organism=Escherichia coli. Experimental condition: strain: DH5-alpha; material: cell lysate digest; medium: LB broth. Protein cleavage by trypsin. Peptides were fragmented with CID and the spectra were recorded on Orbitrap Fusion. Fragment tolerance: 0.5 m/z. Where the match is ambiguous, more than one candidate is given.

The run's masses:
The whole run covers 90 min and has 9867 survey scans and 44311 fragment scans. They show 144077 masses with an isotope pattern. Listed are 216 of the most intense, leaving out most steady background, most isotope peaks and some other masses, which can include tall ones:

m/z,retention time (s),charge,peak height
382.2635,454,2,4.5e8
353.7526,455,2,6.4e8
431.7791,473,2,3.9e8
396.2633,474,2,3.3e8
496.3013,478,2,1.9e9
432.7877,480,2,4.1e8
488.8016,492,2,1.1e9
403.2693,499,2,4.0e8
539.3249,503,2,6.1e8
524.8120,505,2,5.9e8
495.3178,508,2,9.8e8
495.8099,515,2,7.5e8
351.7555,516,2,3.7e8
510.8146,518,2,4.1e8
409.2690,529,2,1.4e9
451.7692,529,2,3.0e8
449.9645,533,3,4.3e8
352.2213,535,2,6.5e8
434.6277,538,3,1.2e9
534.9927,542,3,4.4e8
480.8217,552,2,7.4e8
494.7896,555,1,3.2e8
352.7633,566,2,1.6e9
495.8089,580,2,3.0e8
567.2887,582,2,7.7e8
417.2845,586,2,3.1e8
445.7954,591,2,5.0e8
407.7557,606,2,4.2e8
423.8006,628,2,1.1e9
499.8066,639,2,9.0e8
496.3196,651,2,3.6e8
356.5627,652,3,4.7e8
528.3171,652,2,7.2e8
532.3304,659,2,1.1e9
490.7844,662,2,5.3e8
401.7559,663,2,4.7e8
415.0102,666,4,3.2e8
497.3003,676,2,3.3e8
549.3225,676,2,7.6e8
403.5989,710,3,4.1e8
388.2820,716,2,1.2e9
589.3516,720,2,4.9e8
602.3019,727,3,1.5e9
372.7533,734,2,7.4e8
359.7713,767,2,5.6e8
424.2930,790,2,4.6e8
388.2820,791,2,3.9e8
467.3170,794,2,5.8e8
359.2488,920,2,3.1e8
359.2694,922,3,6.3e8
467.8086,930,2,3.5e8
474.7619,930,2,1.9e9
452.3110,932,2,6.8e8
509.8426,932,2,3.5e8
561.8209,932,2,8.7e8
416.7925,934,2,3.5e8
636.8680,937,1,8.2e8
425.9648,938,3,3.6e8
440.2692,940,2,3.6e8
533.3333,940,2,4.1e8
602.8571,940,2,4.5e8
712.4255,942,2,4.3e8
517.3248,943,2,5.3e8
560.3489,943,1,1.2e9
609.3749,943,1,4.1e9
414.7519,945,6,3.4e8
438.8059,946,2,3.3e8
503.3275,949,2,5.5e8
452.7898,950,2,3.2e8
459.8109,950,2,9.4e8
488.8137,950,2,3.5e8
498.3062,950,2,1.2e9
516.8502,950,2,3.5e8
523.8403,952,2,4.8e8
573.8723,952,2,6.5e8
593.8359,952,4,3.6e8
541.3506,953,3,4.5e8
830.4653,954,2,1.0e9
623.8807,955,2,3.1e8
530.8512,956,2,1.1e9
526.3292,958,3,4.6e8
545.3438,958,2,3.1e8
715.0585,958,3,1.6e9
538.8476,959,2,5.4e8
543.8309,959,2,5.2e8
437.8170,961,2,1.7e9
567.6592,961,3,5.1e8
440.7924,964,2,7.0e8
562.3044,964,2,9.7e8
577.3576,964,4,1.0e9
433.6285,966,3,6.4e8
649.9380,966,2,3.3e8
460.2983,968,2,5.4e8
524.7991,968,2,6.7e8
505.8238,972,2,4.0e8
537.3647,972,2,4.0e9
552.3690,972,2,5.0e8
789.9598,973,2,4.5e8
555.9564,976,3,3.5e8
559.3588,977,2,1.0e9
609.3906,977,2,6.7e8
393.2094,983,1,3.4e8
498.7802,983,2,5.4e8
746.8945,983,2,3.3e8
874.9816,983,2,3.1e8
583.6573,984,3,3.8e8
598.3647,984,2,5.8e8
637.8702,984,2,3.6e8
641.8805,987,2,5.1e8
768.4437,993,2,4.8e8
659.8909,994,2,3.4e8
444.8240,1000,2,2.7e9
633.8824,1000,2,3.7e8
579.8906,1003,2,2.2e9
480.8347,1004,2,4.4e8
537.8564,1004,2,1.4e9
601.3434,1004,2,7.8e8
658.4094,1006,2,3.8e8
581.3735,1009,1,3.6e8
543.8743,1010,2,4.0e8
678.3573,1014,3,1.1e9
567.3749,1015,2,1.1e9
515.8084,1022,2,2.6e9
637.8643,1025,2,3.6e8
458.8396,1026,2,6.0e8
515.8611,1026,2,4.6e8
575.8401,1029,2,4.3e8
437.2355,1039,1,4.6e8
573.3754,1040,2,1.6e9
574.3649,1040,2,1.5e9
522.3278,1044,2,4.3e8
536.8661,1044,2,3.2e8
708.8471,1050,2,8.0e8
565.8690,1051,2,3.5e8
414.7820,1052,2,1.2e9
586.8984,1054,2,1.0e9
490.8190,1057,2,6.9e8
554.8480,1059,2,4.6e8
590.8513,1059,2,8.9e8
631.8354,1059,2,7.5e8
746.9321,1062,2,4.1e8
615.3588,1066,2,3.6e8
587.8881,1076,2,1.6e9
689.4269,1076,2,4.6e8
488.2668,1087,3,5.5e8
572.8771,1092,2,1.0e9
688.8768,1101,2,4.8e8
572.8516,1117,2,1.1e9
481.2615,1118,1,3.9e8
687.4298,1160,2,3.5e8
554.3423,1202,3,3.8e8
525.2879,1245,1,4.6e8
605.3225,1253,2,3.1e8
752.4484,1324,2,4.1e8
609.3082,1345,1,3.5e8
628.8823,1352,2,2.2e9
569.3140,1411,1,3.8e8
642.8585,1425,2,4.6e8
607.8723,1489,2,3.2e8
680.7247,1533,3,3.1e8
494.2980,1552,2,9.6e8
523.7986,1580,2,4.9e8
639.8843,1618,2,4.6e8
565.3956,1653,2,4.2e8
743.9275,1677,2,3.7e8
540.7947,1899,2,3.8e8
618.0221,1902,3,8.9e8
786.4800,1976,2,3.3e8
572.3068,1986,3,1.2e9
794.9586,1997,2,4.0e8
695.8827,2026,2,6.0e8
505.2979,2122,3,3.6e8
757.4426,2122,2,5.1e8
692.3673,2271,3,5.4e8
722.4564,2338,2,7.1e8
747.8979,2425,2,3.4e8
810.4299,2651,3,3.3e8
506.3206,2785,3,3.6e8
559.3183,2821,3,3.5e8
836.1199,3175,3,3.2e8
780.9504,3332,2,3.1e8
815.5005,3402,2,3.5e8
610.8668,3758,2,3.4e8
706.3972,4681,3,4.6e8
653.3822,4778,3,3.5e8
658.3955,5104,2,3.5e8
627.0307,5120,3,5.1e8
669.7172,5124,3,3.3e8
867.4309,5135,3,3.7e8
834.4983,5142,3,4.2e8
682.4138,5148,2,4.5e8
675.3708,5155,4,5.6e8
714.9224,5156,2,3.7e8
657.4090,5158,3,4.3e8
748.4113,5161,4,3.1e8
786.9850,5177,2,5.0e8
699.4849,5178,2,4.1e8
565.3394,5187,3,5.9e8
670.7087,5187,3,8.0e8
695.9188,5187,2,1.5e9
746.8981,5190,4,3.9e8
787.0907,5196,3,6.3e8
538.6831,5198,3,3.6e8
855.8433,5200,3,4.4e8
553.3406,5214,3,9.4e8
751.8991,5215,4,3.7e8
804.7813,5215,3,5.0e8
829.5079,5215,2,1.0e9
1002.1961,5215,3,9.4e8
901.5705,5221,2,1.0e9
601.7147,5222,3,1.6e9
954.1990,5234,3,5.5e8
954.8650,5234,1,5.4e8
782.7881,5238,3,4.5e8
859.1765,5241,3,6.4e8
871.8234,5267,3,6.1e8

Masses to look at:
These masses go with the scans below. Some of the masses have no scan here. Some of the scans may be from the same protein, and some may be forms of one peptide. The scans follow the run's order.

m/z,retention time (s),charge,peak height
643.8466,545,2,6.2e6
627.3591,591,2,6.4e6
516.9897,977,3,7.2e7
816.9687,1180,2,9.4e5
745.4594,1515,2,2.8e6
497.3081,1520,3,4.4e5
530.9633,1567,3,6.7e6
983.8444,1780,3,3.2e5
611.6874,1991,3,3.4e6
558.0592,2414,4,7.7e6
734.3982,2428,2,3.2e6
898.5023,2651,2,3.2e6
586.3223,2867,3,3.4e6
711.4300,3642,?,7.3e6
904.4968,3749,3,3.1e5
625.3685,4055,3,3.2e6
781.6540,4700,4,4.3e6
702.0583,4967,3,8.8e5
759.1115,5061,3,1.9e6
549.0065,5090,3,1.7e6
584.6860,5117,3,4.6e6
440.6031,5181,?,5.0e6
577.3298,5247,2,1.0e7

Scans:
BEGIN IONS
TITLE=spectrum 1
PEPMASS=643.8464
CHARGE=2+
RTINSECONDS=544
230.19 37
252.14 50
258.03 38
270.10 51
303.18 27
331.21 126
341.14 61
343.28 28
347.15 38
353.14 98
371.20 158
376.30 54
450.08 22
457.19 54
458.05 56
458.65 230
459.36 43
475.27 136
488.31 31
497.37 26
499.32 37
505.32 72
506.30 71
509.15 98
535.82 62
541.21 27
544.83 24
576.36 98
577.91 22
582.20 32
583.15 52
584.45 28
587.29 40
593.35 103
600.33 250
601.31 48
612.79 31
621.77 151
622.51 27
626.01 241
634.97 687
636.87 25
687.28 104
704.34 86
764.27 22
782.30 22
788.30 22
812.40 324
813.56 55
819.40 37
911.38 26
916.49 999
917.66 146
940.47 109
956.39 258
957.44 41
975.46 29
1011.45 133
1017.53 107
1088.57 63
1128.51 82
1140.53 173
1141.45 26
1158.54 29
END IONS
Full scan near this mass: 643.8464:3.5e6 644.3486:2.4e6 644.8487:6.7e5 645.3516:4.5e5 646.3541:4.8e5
What each peak is: y1 +K(tmt) = 376.30; y2 +E = 505.32; y3 +A = 576.36; y4 +Q = 704.34; y5 +D = 819.40; y6 +P = 916.49; y6^2 = 458.65; y7 +T = 1017.53; y7^2 = 509.15; y8 +A = 1088.57; y8^2 = 544.83; y9^2 +P = 593.35; b3 +TPA = 270.10; b4 +T = 371.20; b6 +PD = 583.15; b8 +QA = 782.30; b9 +E = 911.38; y2-NH3 = 488.31; b3-H2O = 252.14; b4-H2O = 353.14; b8-H2O = 764.27; a4 = 343.28; precursor-H2O^2 = 634.97; y6 M+1 = 917.66
ID: TPATPDQAEK(tmt) 0.99

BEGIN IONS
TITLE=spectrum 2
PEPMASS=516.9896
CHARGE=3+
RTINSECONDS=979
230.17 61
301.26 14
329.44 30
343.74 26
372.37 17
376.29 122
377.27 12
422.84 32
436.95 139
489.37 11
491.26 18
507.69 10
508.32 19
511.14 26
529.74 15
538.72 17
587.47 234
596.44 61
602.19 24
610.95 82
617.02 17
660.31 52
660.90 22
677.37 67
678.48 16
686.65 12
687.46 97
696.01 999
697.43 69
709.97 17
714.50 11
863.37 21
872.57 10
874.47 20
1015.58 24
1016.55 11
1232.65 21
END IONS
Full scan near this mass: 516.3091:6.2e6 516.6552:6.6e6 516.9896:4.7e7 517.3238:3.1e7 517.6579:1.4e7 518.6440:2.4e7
What each peak is: y1 +K(tmt) = 376.29; y2 +D = 491.26; y3 +W = 677.37; y5 +GE = 863.37; y6^2 +K(tmt) = 610.95; b2^2 +(tmt)-VK(tmt) = 343.74; b4 +GE = 872.57; b4^2 = 436.95; b6^2 +WD = 587.47; y3-NH3 = 660.31; precursor-H2O^3 = 511.14; y1 M+1 = 377.27; y3 M+1 = 678.48
ID: (tmt)-VK(tmt)GEWDK(tmt) 0.99

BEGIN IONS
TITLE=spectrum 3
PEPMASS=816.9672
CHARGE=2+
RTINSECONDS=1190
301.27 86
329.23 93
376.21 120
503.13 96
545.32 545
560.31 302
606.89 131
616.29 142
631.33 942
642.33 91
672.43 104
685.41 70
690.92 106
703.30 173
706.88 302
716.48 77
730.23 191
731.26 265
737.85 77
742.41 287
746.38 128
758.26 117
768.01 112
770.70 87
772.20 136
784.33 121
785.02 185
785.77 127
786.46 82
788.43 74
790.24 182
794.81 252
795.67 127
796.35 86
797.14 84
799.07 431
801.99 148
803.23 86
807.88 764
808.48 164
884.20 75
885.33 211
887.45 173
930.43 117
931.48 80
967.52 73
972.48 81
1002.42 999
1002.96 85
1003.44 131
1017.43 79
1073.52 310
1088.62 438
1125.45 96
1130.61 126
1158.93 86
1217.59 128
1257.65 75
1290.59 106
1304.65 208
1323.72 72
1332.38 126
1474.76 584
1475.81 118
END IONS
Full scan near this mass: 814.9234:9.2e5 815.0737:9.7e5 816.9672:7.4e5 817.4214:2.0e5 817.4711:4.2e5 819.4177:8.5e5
What each peak is: y1 +K(tmt) = 376.21; y3 +PS = 560.31; y4 +A = 631.33; y5 +D = 746.38; y7 +LA = 930.43; y8 +S = 1017.43; y9 +A = 1088.62; y11 +SD = 1290.59; b3 +(tmt)-LSD = 545.32; b4 +A = 616.29; b5 +S = 703.30; b7 +LA = 887.45; b8 +D = 1002.42; b9 +A = 1073.52; b11 +PS = 1257.65; b5-H2O = 685.41; a6 = 788.43; precursor-H2O^2 = 807.88; y7 M+1 = 931.48
ID: (tmt)-LSDASLADAPSK(tmt) 0.99

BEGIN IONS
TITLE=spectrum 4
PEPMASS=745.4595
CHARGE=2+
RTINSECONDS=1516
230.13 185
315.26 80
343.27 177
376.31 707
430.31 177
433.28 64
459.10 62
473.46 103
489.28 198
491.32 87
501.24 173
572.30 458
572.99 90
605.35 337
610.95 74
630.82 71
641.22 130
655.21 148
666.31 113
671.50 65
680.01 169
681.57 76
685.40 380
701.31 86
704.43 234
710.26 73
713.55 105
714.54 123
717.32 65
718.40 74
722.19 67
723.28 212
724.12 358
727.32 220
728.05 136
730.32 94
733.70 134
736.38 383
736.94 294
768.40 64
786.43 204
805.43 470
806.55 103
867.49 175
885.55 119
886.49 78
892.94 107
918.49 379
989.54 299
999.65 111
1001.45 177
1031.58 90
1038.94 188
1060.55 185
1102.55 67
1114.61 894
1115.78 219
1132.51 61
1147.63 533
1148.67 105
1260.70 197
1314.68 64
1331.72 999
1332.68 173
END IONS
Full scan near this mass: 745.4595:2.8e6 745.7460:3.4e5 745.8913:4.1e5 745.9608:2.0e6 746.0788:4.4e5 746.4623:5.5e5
What each peak is: y1 +K(tmt) = 376.31; y2 +D = 491.32; y3 +N = 605.35; y4 +V = 704.43; y5 +T = 805.43; y6 +I = 918.49; y7 +A = 989.54; y8 +A = 1060.55; y9 +S = 1147.63; b1 +(tmt)-L = 343.27; b2 +S = 430.31; b3 +A = 501.24; b4 +A = 572.30; b5 +I = 685.40; b6 +T = 786.43; b7 +V = 885.55; b8 +N = 999.65; b9 +D = 1114.61; b6-H2O = 768.40; b7-H2O = 867.49; a1 = 315.26; precursor-H2O^2 = 736.38; y5 M+1 = 806.55; b7 M+1 = 886.49; b9 M+1 = 1115.78; y9 M+1 = 1148.67
ID: (tmt)-LSAAITVNDK(tmt) 0.99

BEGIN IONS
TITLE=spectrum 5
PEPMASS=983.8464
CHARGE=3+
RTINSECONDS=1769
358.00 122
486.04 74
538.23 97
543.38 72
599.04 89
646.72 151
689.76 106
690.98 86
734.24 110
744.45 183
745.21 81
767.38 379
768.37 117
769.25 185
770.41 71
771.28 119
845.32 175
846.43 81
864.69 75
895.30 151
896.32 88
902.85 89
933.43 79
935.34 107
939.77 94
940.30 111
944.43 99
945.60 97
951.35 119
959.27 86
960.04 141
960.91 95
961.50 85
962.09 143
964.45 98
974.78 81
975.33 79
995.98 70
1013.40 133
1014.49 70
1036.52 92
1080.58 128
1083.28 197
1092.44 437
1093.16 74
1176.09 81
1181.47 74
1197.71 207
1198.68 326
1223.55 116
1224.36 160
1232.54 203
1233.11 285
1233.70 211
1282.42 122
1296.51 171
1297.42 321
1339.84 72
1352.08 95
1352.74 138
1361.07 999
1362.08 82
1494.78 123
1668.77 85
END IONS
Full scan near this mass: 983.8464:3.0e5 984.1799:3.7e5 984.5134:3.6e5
What each peak is: y3 +QPN = 358.00; y4 +Q = 486.04; y5 +I = 599.04; y7 +PA = 767.38; y8 +Q = 895.30; y12 = 1282.42; b6 = 845.32; b8 +PA = 1013.40; b10 +PA = 1181.47; b13^2 +ANT = 734.24; b18^2 = 964.45; b22^2 = 1176.09; b23^2 +I = 1233.11; b24^2 +Q = 1296.51; b25^2 +Q = 1361.07; b23-H2O^2 = 1223.55; b20^2 or b9-H2O = 1092.44; y7 M+1 = 768.37; b6 M+1 = 846.43; y8 M+1 = 896.32; b8 M+1 = 1014.49
ID: (tmt)-SADIQTPAPAANTSISATQQPAIQQPN 0.90

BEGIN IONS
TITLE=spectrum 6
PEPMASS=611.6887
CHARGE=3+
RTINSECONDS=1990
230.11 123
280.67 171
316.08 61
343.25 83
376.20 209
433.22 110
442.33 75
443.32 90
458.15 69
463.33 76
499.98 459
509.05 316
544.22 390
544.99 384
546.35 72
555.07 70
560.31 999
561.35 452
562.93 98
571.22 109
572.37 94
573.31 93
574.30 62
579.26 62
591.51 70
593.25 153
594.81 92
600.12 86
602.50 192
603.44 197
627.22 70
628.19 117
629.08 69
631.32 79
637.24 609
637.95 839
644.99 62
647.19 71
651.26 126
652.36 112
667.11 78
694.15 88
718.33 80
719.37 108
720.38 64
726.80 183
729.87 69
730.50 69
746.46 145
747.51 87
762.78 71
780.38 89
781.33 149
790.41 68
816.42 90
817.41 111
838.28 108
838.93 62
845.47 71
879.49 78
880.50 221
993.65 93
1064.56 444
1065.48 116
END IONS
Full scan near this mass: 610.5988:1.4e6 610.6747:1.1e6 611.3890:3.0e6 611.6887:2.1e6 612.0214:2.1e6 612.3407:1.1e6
Relative to scan 3, this peptide measures about 200.12 Da heavier. The peaks in common include scan 3's y1, y3, y4 and y5. Shifted by that mass: that scan's b4 to 816.42 (b6 here).
What each peak is: y1 +K(tmt) = 376.20; y2 +S = 463.33; y3 +P = 560.31; y3^2 = 280.67; y4 +A = 631.32; y5 +D = 746.46; y6 +A = 817.41; b6 = 816.42; b9^2 +SLA = 544.22; b11^2 +DA = 637.24; b7-H2O^2 = 443.32; b8-H2O^2 = 499.98; b8^2 or y8^2 = 509.05; y3 M+1 = 561.35; y5 M+1 = 747.51
ID: (tmt)-VTLSDASLADAPSK(tmt) 0.99

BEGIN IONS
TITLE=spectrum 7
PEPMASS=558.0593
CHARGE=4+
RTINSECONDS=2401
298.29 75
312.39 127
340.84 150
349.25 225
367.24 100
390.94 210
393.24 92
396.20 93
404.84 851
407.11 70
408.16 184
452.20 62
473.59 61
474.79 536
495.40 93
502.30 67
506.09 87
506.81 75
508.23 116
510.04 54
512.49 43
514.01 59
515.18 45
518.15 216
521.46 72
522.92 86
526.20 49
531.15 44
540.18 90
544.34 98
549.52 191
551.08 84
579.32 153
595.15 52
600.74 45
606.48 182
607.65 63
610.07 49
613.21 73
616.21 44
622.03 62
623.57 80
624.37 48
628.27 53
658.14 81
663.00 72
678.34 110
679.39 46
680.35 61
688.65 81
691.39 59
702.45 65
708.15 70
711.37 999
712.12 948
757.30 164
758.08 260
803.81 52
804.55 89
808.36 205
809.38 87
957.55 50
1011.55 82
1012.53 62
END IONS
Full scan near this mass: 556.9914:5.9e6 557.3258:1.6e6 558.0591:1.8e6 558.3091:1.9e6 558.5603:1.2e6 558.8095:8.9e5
What each peak is: y3 +AFR = 393.24; y4 +D = 508.23; y5 +A = 579.32; y6 +V = 678.34; y9 +PVH = 1011.55; y11^2 +SL = 606.48; y12^2 +L = 663.00; y13^2 +P = 711.37; y13^3 = 474.79; b1 +(tmt)-H = 367.24; b2 +Q = 495.40; b3^2 +Q = 312.39; b4 +G = 680.35; b4^2 = 340.84; b5 +Q = 808.36; b9^2 = 610.07; b11^2 +PV = 708.15; b12^3 +H = 518.15; y13-H2O^2 = 702.45; b5^2 or y11^3 = 404.84; y6 M+1 = 679.39; b5 M+1 = 809.38; y9 M+1 = 1012.53
ID: (tmt)-HQQGQPLSLPVHVADAFR 0.99

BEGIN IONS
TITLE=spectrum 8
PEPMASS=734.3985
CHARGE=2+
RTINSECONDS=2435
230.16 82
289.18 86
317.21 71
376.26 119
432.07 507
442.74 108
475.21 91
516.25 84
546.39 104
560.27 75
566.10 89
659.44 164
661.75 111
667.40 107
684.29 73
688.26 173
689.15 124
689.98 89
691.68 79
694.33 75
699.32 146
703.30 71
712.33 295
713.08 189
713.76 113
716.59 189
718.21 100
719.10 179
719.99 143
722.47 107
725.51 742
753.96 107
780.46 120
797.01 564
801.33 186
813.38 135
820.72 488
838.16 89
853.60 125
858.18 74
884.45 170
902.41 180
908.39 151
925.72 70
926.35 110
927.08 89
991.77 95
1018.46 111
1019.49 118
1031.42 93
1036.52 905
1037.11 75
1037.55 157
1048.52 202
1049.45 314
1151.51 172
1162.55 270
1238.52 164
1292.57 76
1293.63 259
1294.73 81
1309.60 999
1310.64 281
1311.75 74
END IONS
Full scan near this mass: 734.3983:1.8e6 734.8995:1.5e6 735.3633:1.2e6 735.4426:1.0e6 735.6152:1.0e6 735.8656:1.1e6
What each peak is: y4 = 566.10; y5 +T = 667.40; y6 +L = 780.46; y7 +Q = 908.39; y8 +Q = 1036.52; y9 +D = 1151.51; b1 +(tmt)-S = 317.21; b2 +D = 432.07; b3 +Q = 560.27; b4 +Q = 688.26; b5 +L = 801.33; b6 +T = 902.41; b7 +F = 1049.45; b8 +L = 1162.55; b9 +M = 1293.63; y8-H2O = 1018.46; y8-NH3 = 1019.49; b6-H2O = 884.45; b7-H2O = 1031.42; a1 = 289.18; precursor-H2O^2 = 725.51; b9 M+1 = 1294.73
ID: (tmt)-SDQQLTFLMR 0.99

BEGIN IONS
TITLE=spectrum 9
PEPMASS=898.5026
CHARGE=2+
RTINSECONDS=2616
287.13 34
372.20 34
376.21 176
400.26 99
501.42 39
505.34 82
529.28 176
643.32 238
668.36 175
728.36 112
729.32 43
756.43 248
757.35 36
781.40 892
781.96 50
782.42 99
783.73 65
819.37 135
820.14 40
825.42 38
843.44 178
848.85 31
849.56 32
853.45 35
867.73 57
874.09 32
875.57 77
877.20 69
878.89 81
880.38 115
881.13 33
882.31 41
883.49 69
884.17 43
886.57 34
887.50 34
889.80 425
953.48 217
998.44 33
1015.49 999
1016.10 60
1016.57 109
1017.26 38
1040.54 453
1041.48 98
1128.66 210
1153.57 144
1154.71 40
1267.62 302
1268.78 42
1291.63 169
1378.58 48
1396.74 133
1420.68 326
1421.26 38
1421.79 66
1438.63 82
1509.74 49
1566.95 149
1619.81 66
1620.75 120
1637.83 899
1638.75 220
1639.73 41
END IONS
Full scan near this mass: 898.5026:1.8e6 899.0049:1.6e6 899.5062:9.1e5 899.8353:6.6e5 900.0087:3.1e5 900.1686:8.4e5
What each peak is: y1 +K(tmt) = 376.21; y2 +E = 505.34; y3 +Y = 668.36; y4 +L = 781.40; y6 +GD = 953.48; y7 +S = 1040.54; y8 +L = 1153.57; y9 +N = 1267.62; y10 +E = 1396.74; y11 +L = 1509.74; b1 +(tmt)-G = 287.13; b2 +L = 400.26; b3 +E = 529.28; b4 +N = 643.32; b5 +L = 756.43; b6 +S = 843.44; b8 +GD = 1015.49; b9 +L = 1128.66; b10 +Y = 1291.63; b11 +E = 1420.68; y10-H2O = 1378.58; b6-H2O = 825.42; b7-H2O = 882.31; b7-NH3 = 883.49; b8-NH3 = 998.44; a2 = 372.20; a3 = 501.42; a5 = 728.36; precursor-H2O^2 = 889.80; b5 M+1 = 757.35; y7 M+1 = 1041.48; y8 M+1 = 1154.71; y9 M+1 = 1268.78
ID: (tmt)-GLENLSGDLYEK(tmt) 0.99

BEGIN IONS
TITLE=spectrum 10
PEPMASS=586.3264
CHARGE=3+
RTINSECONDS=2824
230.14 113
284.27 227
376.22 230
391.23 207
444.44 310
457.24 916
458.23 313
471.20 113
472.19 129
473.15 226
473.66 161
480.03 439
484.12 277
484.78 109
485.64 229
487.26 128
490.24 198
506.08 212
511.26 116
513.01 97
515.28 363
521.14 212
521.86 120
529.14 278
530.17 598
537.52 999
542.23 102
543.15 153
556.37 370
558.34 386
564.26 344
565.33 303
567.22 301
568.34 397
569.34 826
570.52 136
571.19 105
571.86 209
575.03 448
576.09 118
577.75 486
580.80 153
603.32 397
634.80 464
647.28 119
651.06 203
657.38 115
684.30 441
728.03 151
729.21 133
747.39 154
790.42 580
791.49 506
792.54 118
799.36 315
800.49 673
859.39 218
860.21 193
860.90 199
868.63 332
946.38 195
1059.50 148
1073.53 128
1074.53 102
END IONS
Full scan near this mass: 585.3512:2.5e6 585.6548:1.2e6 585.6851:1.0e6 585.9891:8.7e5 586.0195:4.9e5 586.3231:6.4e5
What each peak is: y4 = 457.24; y6 +VQ = 684.30; y7 +D = 799.36; y9^2 +PA = 484.12; b5 = 790.42; b7^2 +PA = 480.03; b8 +D = 1073.53; b8^2 = 537.52; b10^2 +VQ = 651.06; y5-H2O = 567.22; b3-H2O = 511.26; b9-H2O^2 = 577.75; b12-H2O^2 = 747.39; y4 M+1 = 458.23; b8 M+1 = 1074.53
ID: (tmt)-VLSFNPADVQPNAR 0.90

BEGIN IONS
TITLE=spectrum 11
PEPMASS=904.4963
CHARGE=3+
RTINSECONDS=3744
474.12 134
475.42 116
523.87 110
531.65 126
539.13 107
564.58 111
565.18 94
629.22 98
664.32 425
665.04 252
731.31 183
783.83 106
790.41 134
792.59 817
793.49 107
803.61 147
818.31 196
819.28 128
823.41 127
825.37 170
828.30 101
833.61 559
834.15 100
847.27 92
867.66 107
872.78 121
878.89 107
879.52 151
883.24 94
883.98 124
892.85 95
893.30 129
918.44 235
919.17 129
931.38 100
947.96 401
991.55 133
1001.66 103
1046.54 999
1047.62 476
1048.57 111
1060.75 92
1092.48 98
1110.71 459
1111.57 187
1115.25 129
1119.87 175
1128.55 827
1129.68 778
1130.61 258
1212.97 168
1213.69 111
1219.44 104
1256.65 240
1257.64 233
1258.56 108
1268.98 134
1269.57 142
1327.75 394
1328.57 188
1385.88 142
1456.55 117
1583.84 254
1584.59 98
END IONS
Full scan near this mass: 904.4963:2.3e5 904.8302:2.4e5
What each peak is: y3 +WIR = 474.12; y6 +GTV = 731.31; y7 +S = 818.31; y10 +PNV = 1128.55; y11 +Q = 1256.65; y15^2 = 833.61; b6 = 790.41; b7 +Q = 918.44; b8 +Q = 1046.54; b11 +PAI = 1327.75; b11^2 = 664.32; b13 +QQ = 1583.84; b13^2 = 792.59; b16^2 +PNV = 947.96; b20^2 = 1119.87; b20-H2O^2 = 1110.71; y7 M+1 = 819.28; y11 M+1 = 1257.64; b11 M+1 = 1328.57
ID: (tmt)-TSISATQQPAIQQPNVSGTVWIR 0.99

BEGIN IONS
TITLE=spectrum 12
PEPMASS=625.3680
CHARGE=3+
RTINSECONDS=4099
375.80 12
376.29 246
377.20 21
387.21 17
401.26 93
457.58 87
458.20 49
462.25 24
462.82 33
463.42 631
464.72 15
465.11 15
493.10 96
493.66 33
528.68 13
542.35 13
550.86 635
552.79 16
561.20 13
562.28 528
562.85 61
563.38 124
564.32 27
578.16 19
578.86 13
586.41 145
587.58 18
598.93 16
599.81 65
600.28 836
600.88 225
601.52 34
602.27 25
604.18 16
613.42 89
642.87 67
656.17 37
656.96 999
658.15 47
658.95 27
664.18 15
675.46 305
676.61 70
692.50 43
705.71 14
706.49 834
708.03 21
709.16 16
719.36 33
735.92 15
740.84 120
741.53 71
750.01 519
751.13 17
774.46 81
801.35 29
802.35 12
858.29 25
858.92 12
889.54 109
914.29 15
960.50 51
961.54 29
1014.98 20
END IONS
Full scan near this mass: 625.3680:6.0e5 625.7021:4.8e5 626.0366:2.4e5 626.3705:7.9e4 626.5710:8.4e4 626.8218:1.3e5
What each peak is: y1 +K(tmt) = 376.29; y2 +S = 463.42; y3 +V = 562.28; y4 +L = 675.46; y5 +V = 774.46; y6 +D = 889.54; y7 +A = 960.50; b5 = 801.35; b5^2 = 401.26; b6^2 +L = 457.58; b7^2 +A = 493.10; b8^2 +D = 550.86; b9^2 +V = 600.28; b11^2 +LV = 706.49; y4 M+1 = 676.61; b5 M+1 = 802.35; y7 M+1 = 961.54
ID: (tmt)-FGETHLADVLVSK(tmt) 0.99

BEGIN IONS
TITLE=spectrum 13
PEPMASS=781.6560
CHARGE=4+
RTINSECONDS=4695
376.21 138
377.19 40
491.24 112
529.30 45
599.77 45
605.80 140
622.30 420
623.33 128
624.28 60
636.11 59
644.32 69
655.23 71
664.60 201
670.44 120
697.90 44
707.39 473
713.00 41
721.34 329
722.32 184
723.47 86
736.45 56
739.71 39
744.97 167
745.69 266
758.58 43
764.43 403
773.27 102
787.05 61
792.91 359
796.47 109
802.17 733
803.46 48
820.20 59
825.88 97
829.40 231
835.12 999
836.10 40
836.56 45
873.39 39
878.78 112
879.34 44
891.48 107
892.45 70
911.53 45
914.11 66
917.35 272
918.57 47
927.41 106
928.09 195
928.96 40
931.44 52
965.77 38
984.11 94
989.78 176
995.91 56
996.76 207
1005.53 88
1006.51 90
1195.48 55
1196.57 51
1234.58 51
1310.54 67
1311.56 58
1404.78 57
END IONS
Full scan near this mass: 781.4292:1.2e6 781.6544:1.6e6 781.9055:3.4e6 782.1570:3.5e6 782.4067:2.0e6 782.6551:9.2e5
What each peak is: y1 +K(tmt) = 376.21; y2 +D = 491.24; y3 +M = 622.30; y4 +V = 721.34; y6 +GL = 891.48; y7 +N = 1005.53; b3 +(tmt)-DAL = 529.30; b6 +MQE = 917.35; b8 +YD = 1195.48; b9 +D = 1310.54; b12^2 +K(tmt)WH = 995.91; b12^3 = 664.60; b13^3 +Q = 707.39; b14^3 +N = 744.97; b15^3 +G = 764.43; b16^3 +L = 802.17; b18^3 +VM = 878.78; y6-H2O = 873.39; b10-NH3^2 or b10-H2O^2 = 825.88; b11^2 or y19^3 = 927.41; y1 M+1 = 377.19; y3 M+1 = 623.33; y4 M+1 = 722.32; y6 M+1 = 892.45; b8 M+1 = 1196.57; b9 M+1 = 1311.56
ID: (tmt)-DALMQEYDDK(tmt)WHQNGLVMDK(tmt) 0.99

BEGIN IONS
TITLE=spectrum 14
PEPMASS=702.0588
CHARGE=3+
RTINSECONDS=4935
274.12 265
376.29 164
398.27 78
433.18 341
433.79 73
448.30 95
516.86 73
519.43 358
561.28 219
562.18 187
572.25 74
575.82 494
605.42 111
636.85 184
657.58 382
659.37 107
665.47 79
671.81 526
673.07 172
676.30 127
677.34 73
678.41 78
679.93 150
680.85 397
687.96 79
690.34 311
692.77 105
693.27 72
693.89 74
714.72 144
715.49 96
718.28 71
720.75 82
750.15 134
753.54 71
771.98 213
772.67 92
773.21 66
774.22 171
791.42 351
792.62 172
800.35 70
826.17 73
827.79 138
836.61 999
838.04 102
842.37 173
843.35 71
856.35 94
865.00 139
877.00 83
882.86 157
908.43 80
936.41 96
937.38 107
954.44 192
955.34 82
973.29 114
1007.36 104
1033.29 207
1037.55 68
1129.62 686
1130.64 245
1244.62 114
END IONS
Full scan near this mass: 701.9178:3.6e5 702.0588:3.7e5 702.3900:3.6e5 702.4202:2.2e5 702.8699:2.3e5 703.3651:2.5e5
What each peak is: y1 +K(tmt) = 376.29; y2 +G = 433.18; y4 +NE = 676.30; y5 +D = 791.42; y6 +Y = 954.44; b5^2 = 398.27; b6 +I = 908.43; b7 +E = 1037.55; b7^2 = 519.43; b8^2 +L = 575.82; b9^2 +Y = 657.58; b10^2 +D = 714.72; b11^2 +N = 771.98; b12^2 +E = 836.61; b13^2 +G = 865.00; y4-NH3 = 659.37; y6-H2O = 936.41; y6-NH3 = 937.38; y4 M+1 = 677.34; y6 M+1 = 955.34
ID: (tmt)-HIPFAIELYDNEGK(tmt) 0.99

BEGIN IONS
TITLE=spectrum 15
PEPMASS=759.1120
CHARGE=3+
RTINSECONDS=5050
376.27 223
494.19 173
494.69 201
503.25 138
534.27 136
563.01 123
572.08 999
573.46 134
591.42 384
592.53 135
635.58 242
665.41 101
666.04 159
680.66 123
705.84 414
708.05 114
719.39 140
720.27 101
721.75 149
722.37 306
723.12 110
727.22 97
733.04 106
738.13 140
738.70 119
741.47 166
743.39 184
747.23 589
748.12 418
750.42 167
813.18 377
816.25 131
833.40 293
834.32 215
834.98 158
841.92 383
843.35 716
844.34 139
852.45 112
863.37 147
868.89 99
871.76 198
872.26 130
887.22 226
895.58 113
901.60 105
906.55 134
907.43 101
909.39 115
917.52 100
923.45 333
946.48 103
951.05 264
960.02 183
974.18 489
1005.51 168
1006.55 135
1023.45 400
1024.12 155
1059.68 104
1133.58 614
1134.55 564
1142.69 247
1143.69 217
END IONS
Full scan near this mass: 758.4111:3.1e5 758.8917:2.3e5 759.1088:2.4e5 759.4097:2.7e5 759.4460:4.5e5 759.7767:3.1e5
What each peak is: y1 +K(tmt) = 376.27; y3 +GT = 534.27; y4 +G = 591.42; y5 +Q = 719.39; y6 +N = 833.40; y7 +I = 946.48; y9 +PV = 1142.69; y9^2 = 572.08; y16^2 = 974.18; b6 = 906.55; b7 +V = 1005.51; b8 +Q = 1133.58; b10^2 +PV = 665.41; b11^2 +I = 722.37; b13^2 +NQ = 843.35; b14^2 +G = 871.76; y4 M+1 = 592.53; b7 M+1 = 1006.55; y9 M+1 = 1143.69
ID: (tmt)-VFITDTVQPVINQGGTK(tmt) 0.99

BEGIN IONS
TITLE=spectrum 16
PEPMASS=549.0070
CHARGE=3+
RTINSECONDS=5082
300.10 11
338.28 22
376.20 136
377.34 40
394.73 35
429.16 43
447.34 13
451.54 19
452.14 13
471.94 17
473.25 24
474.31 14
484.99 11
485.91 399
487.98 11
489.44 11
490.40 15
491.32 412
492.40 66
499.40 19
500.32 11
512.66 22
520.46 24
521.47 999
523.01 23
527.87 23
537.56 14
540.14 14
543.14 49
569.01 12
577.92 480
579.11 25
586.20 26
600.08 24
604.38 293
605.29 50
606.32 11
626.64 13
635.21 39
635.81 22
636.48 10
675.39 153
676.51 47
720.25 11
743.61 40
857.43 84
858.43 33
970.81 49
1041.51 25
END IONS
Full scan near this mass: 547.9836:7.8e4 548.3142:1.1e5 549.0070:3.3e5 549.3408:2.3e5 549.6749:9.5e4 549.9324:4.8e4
What each peak is: y1 +K(tmt) = 376.20; y2 +D = 491.32; y3 +L = 604.38; y4 +A = 675.39; y4^2 = 338.28; y5^2 +I = 394.73; b6 = 857.43; b6^2 = 429.16; b7^2 +I = 485.91; b8 +A = 1041.51; b8^2 = 521.47; b9^2 +L = 577.92; y2-H2O = 473.25; y1 M+1 = 377.34; y2 M+1 = 492.40; y3 M+1 = 605.29; y4 M+1 = 676.51; b6 M+1 = 858.43
ID: (tmt)-IAESINIALDK(tmt) 0.99

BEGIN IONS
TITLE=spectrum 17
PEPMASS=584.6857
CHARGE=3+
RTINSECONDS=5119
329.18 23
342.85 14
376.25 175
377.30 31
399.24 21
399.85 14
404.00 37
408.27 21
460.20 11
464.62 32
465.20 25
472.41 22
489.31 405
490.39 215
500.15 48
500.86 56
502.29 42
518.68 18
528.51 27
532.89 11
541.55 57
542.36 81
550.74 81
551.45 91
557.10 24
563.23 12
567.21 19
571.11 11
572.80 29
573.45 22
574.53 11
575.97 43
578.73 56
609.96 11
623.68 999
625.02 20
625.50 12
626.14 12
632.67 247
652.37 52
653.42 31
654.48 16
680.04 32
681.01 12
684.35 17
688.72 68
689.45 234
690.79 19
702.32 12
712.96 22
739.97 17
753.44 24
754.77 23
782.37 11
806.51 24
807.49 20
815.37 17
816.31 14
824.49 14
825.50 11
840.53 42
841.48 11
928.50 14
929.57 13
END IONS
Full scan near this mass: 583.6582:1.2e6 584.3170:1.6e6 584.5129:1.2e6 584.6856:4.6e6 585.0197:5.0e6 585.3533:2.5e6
What each peak is: y1 +K(tmt) = 376.25; y2 +I = 489.31; y3 +Y = 652.37; y4 +T = 753.44; b6^2 = 408.27; b9^2 +LAT = 550.74; b10^2 +Y = 632.67; y5-H2O = 806.51; b10-H2O^2 = 623.68
ID: (tmt)-DAAQSLLATYIK(tmt) 0.99

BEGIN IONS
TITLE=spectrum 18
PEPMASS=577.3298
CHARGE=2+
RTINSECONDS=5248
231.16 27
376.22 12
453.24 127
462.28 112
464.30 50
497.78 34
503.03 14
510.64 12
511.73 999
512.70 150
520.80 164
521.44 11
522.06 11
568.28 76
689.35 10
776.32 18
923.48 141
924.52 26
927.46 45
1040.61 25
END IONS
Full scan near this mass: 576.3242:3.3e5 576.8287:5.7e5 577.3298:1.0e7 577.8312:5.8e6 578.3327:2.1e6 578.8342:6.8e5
What each peak is: y2 +VL = 231.16; b4 = 689.35; b5 +S = 776.32; b6 +F = 923.48; precursor-H2O^2 = 568.28; b6 M+1 = 924.52
ID: (tmt)-QSPFSFVL 0.85; or none of these 0.15

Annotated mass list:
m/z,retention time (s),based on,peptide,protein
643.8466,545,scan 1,TPATPDQAEK(tmt),pepN
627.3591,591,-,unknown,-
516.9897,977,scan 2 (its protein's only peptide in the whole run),(tmt)-VK(tmt)GEWDK(tmt),hdeA (rests on one peptide)
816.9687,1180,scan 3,(tmt)-LSDASLADAPSK(tmt),ybaY
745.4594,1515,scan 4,(tmt)-LSAAITVNDK(tmt),ybaY
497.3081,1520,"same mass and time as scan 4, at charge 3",(tmt)-LSAAITVNDK(tmt),ybaY
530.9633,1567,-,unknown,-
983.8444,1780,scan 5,(tmt)-SADIQTPAPAANTSISATQQPAIQQPN,ybaY
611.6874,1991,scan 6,(tmt)-VTLSDASLADAPSK(tmt),ybaY
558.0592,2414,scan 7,(tmt)-HQQGQPLSLPVHVADAFR,pepN
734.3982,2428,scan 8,(tmt)-SDQQLTFLMR,pepN
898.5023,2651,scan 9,(tmt)-GLENLSGDLYEK(tmt),pepN
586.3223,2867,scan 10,(tmt)-VLSFNPADVQPNAR,ybaY
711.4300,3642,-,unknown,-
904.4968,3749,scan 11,(tmt)-TSISATQQPAIQQPNVSGTVWIR,ybaY
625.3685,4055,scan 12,(tmt)-FGETHLADVLVSK(tmt),pepN
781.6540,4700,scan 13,(tmt)-DALMQEYDDK(tmt)WHQNGLVMDK(tmt),pepN
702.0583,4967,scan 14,(tmt)-HIPFAIELYDNEGK(tmt),pepN
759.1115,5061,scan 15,(tmt)-VFITDTVQPVINQGGTK(tmt),ybaY
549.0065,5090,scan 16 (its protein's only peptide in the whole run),(tmt)-IAESINIALDK(tmt),nfo (rests on one peptide)
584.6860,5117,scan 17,(tmt)-DAAQSLLATYIK(tmt),pepN
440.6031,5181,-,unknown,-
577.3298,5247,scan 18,(tmt)-QSPFSFVL,ybaY

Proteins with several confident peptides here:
- Scans 1, 7, 8, 9, 12, 13, 14 and 17: 8 peptides of Aminopeptidase N (pepN, P04825). These scans cover residues 469-478, 482-495, 547-556, 566-577, 583-600, 690-702, 729-748 and 853-864 of its 870 residues.
- Scans 3, 4, 5, 6, 10, 11, 15 and 18: 8 peptides of Uncharacterized lipoprotein YbaY (ybaY, P77717). These scans cover residues 23-57, 70-83, 96-115, 118-127 and 129-145 of its 190 residues.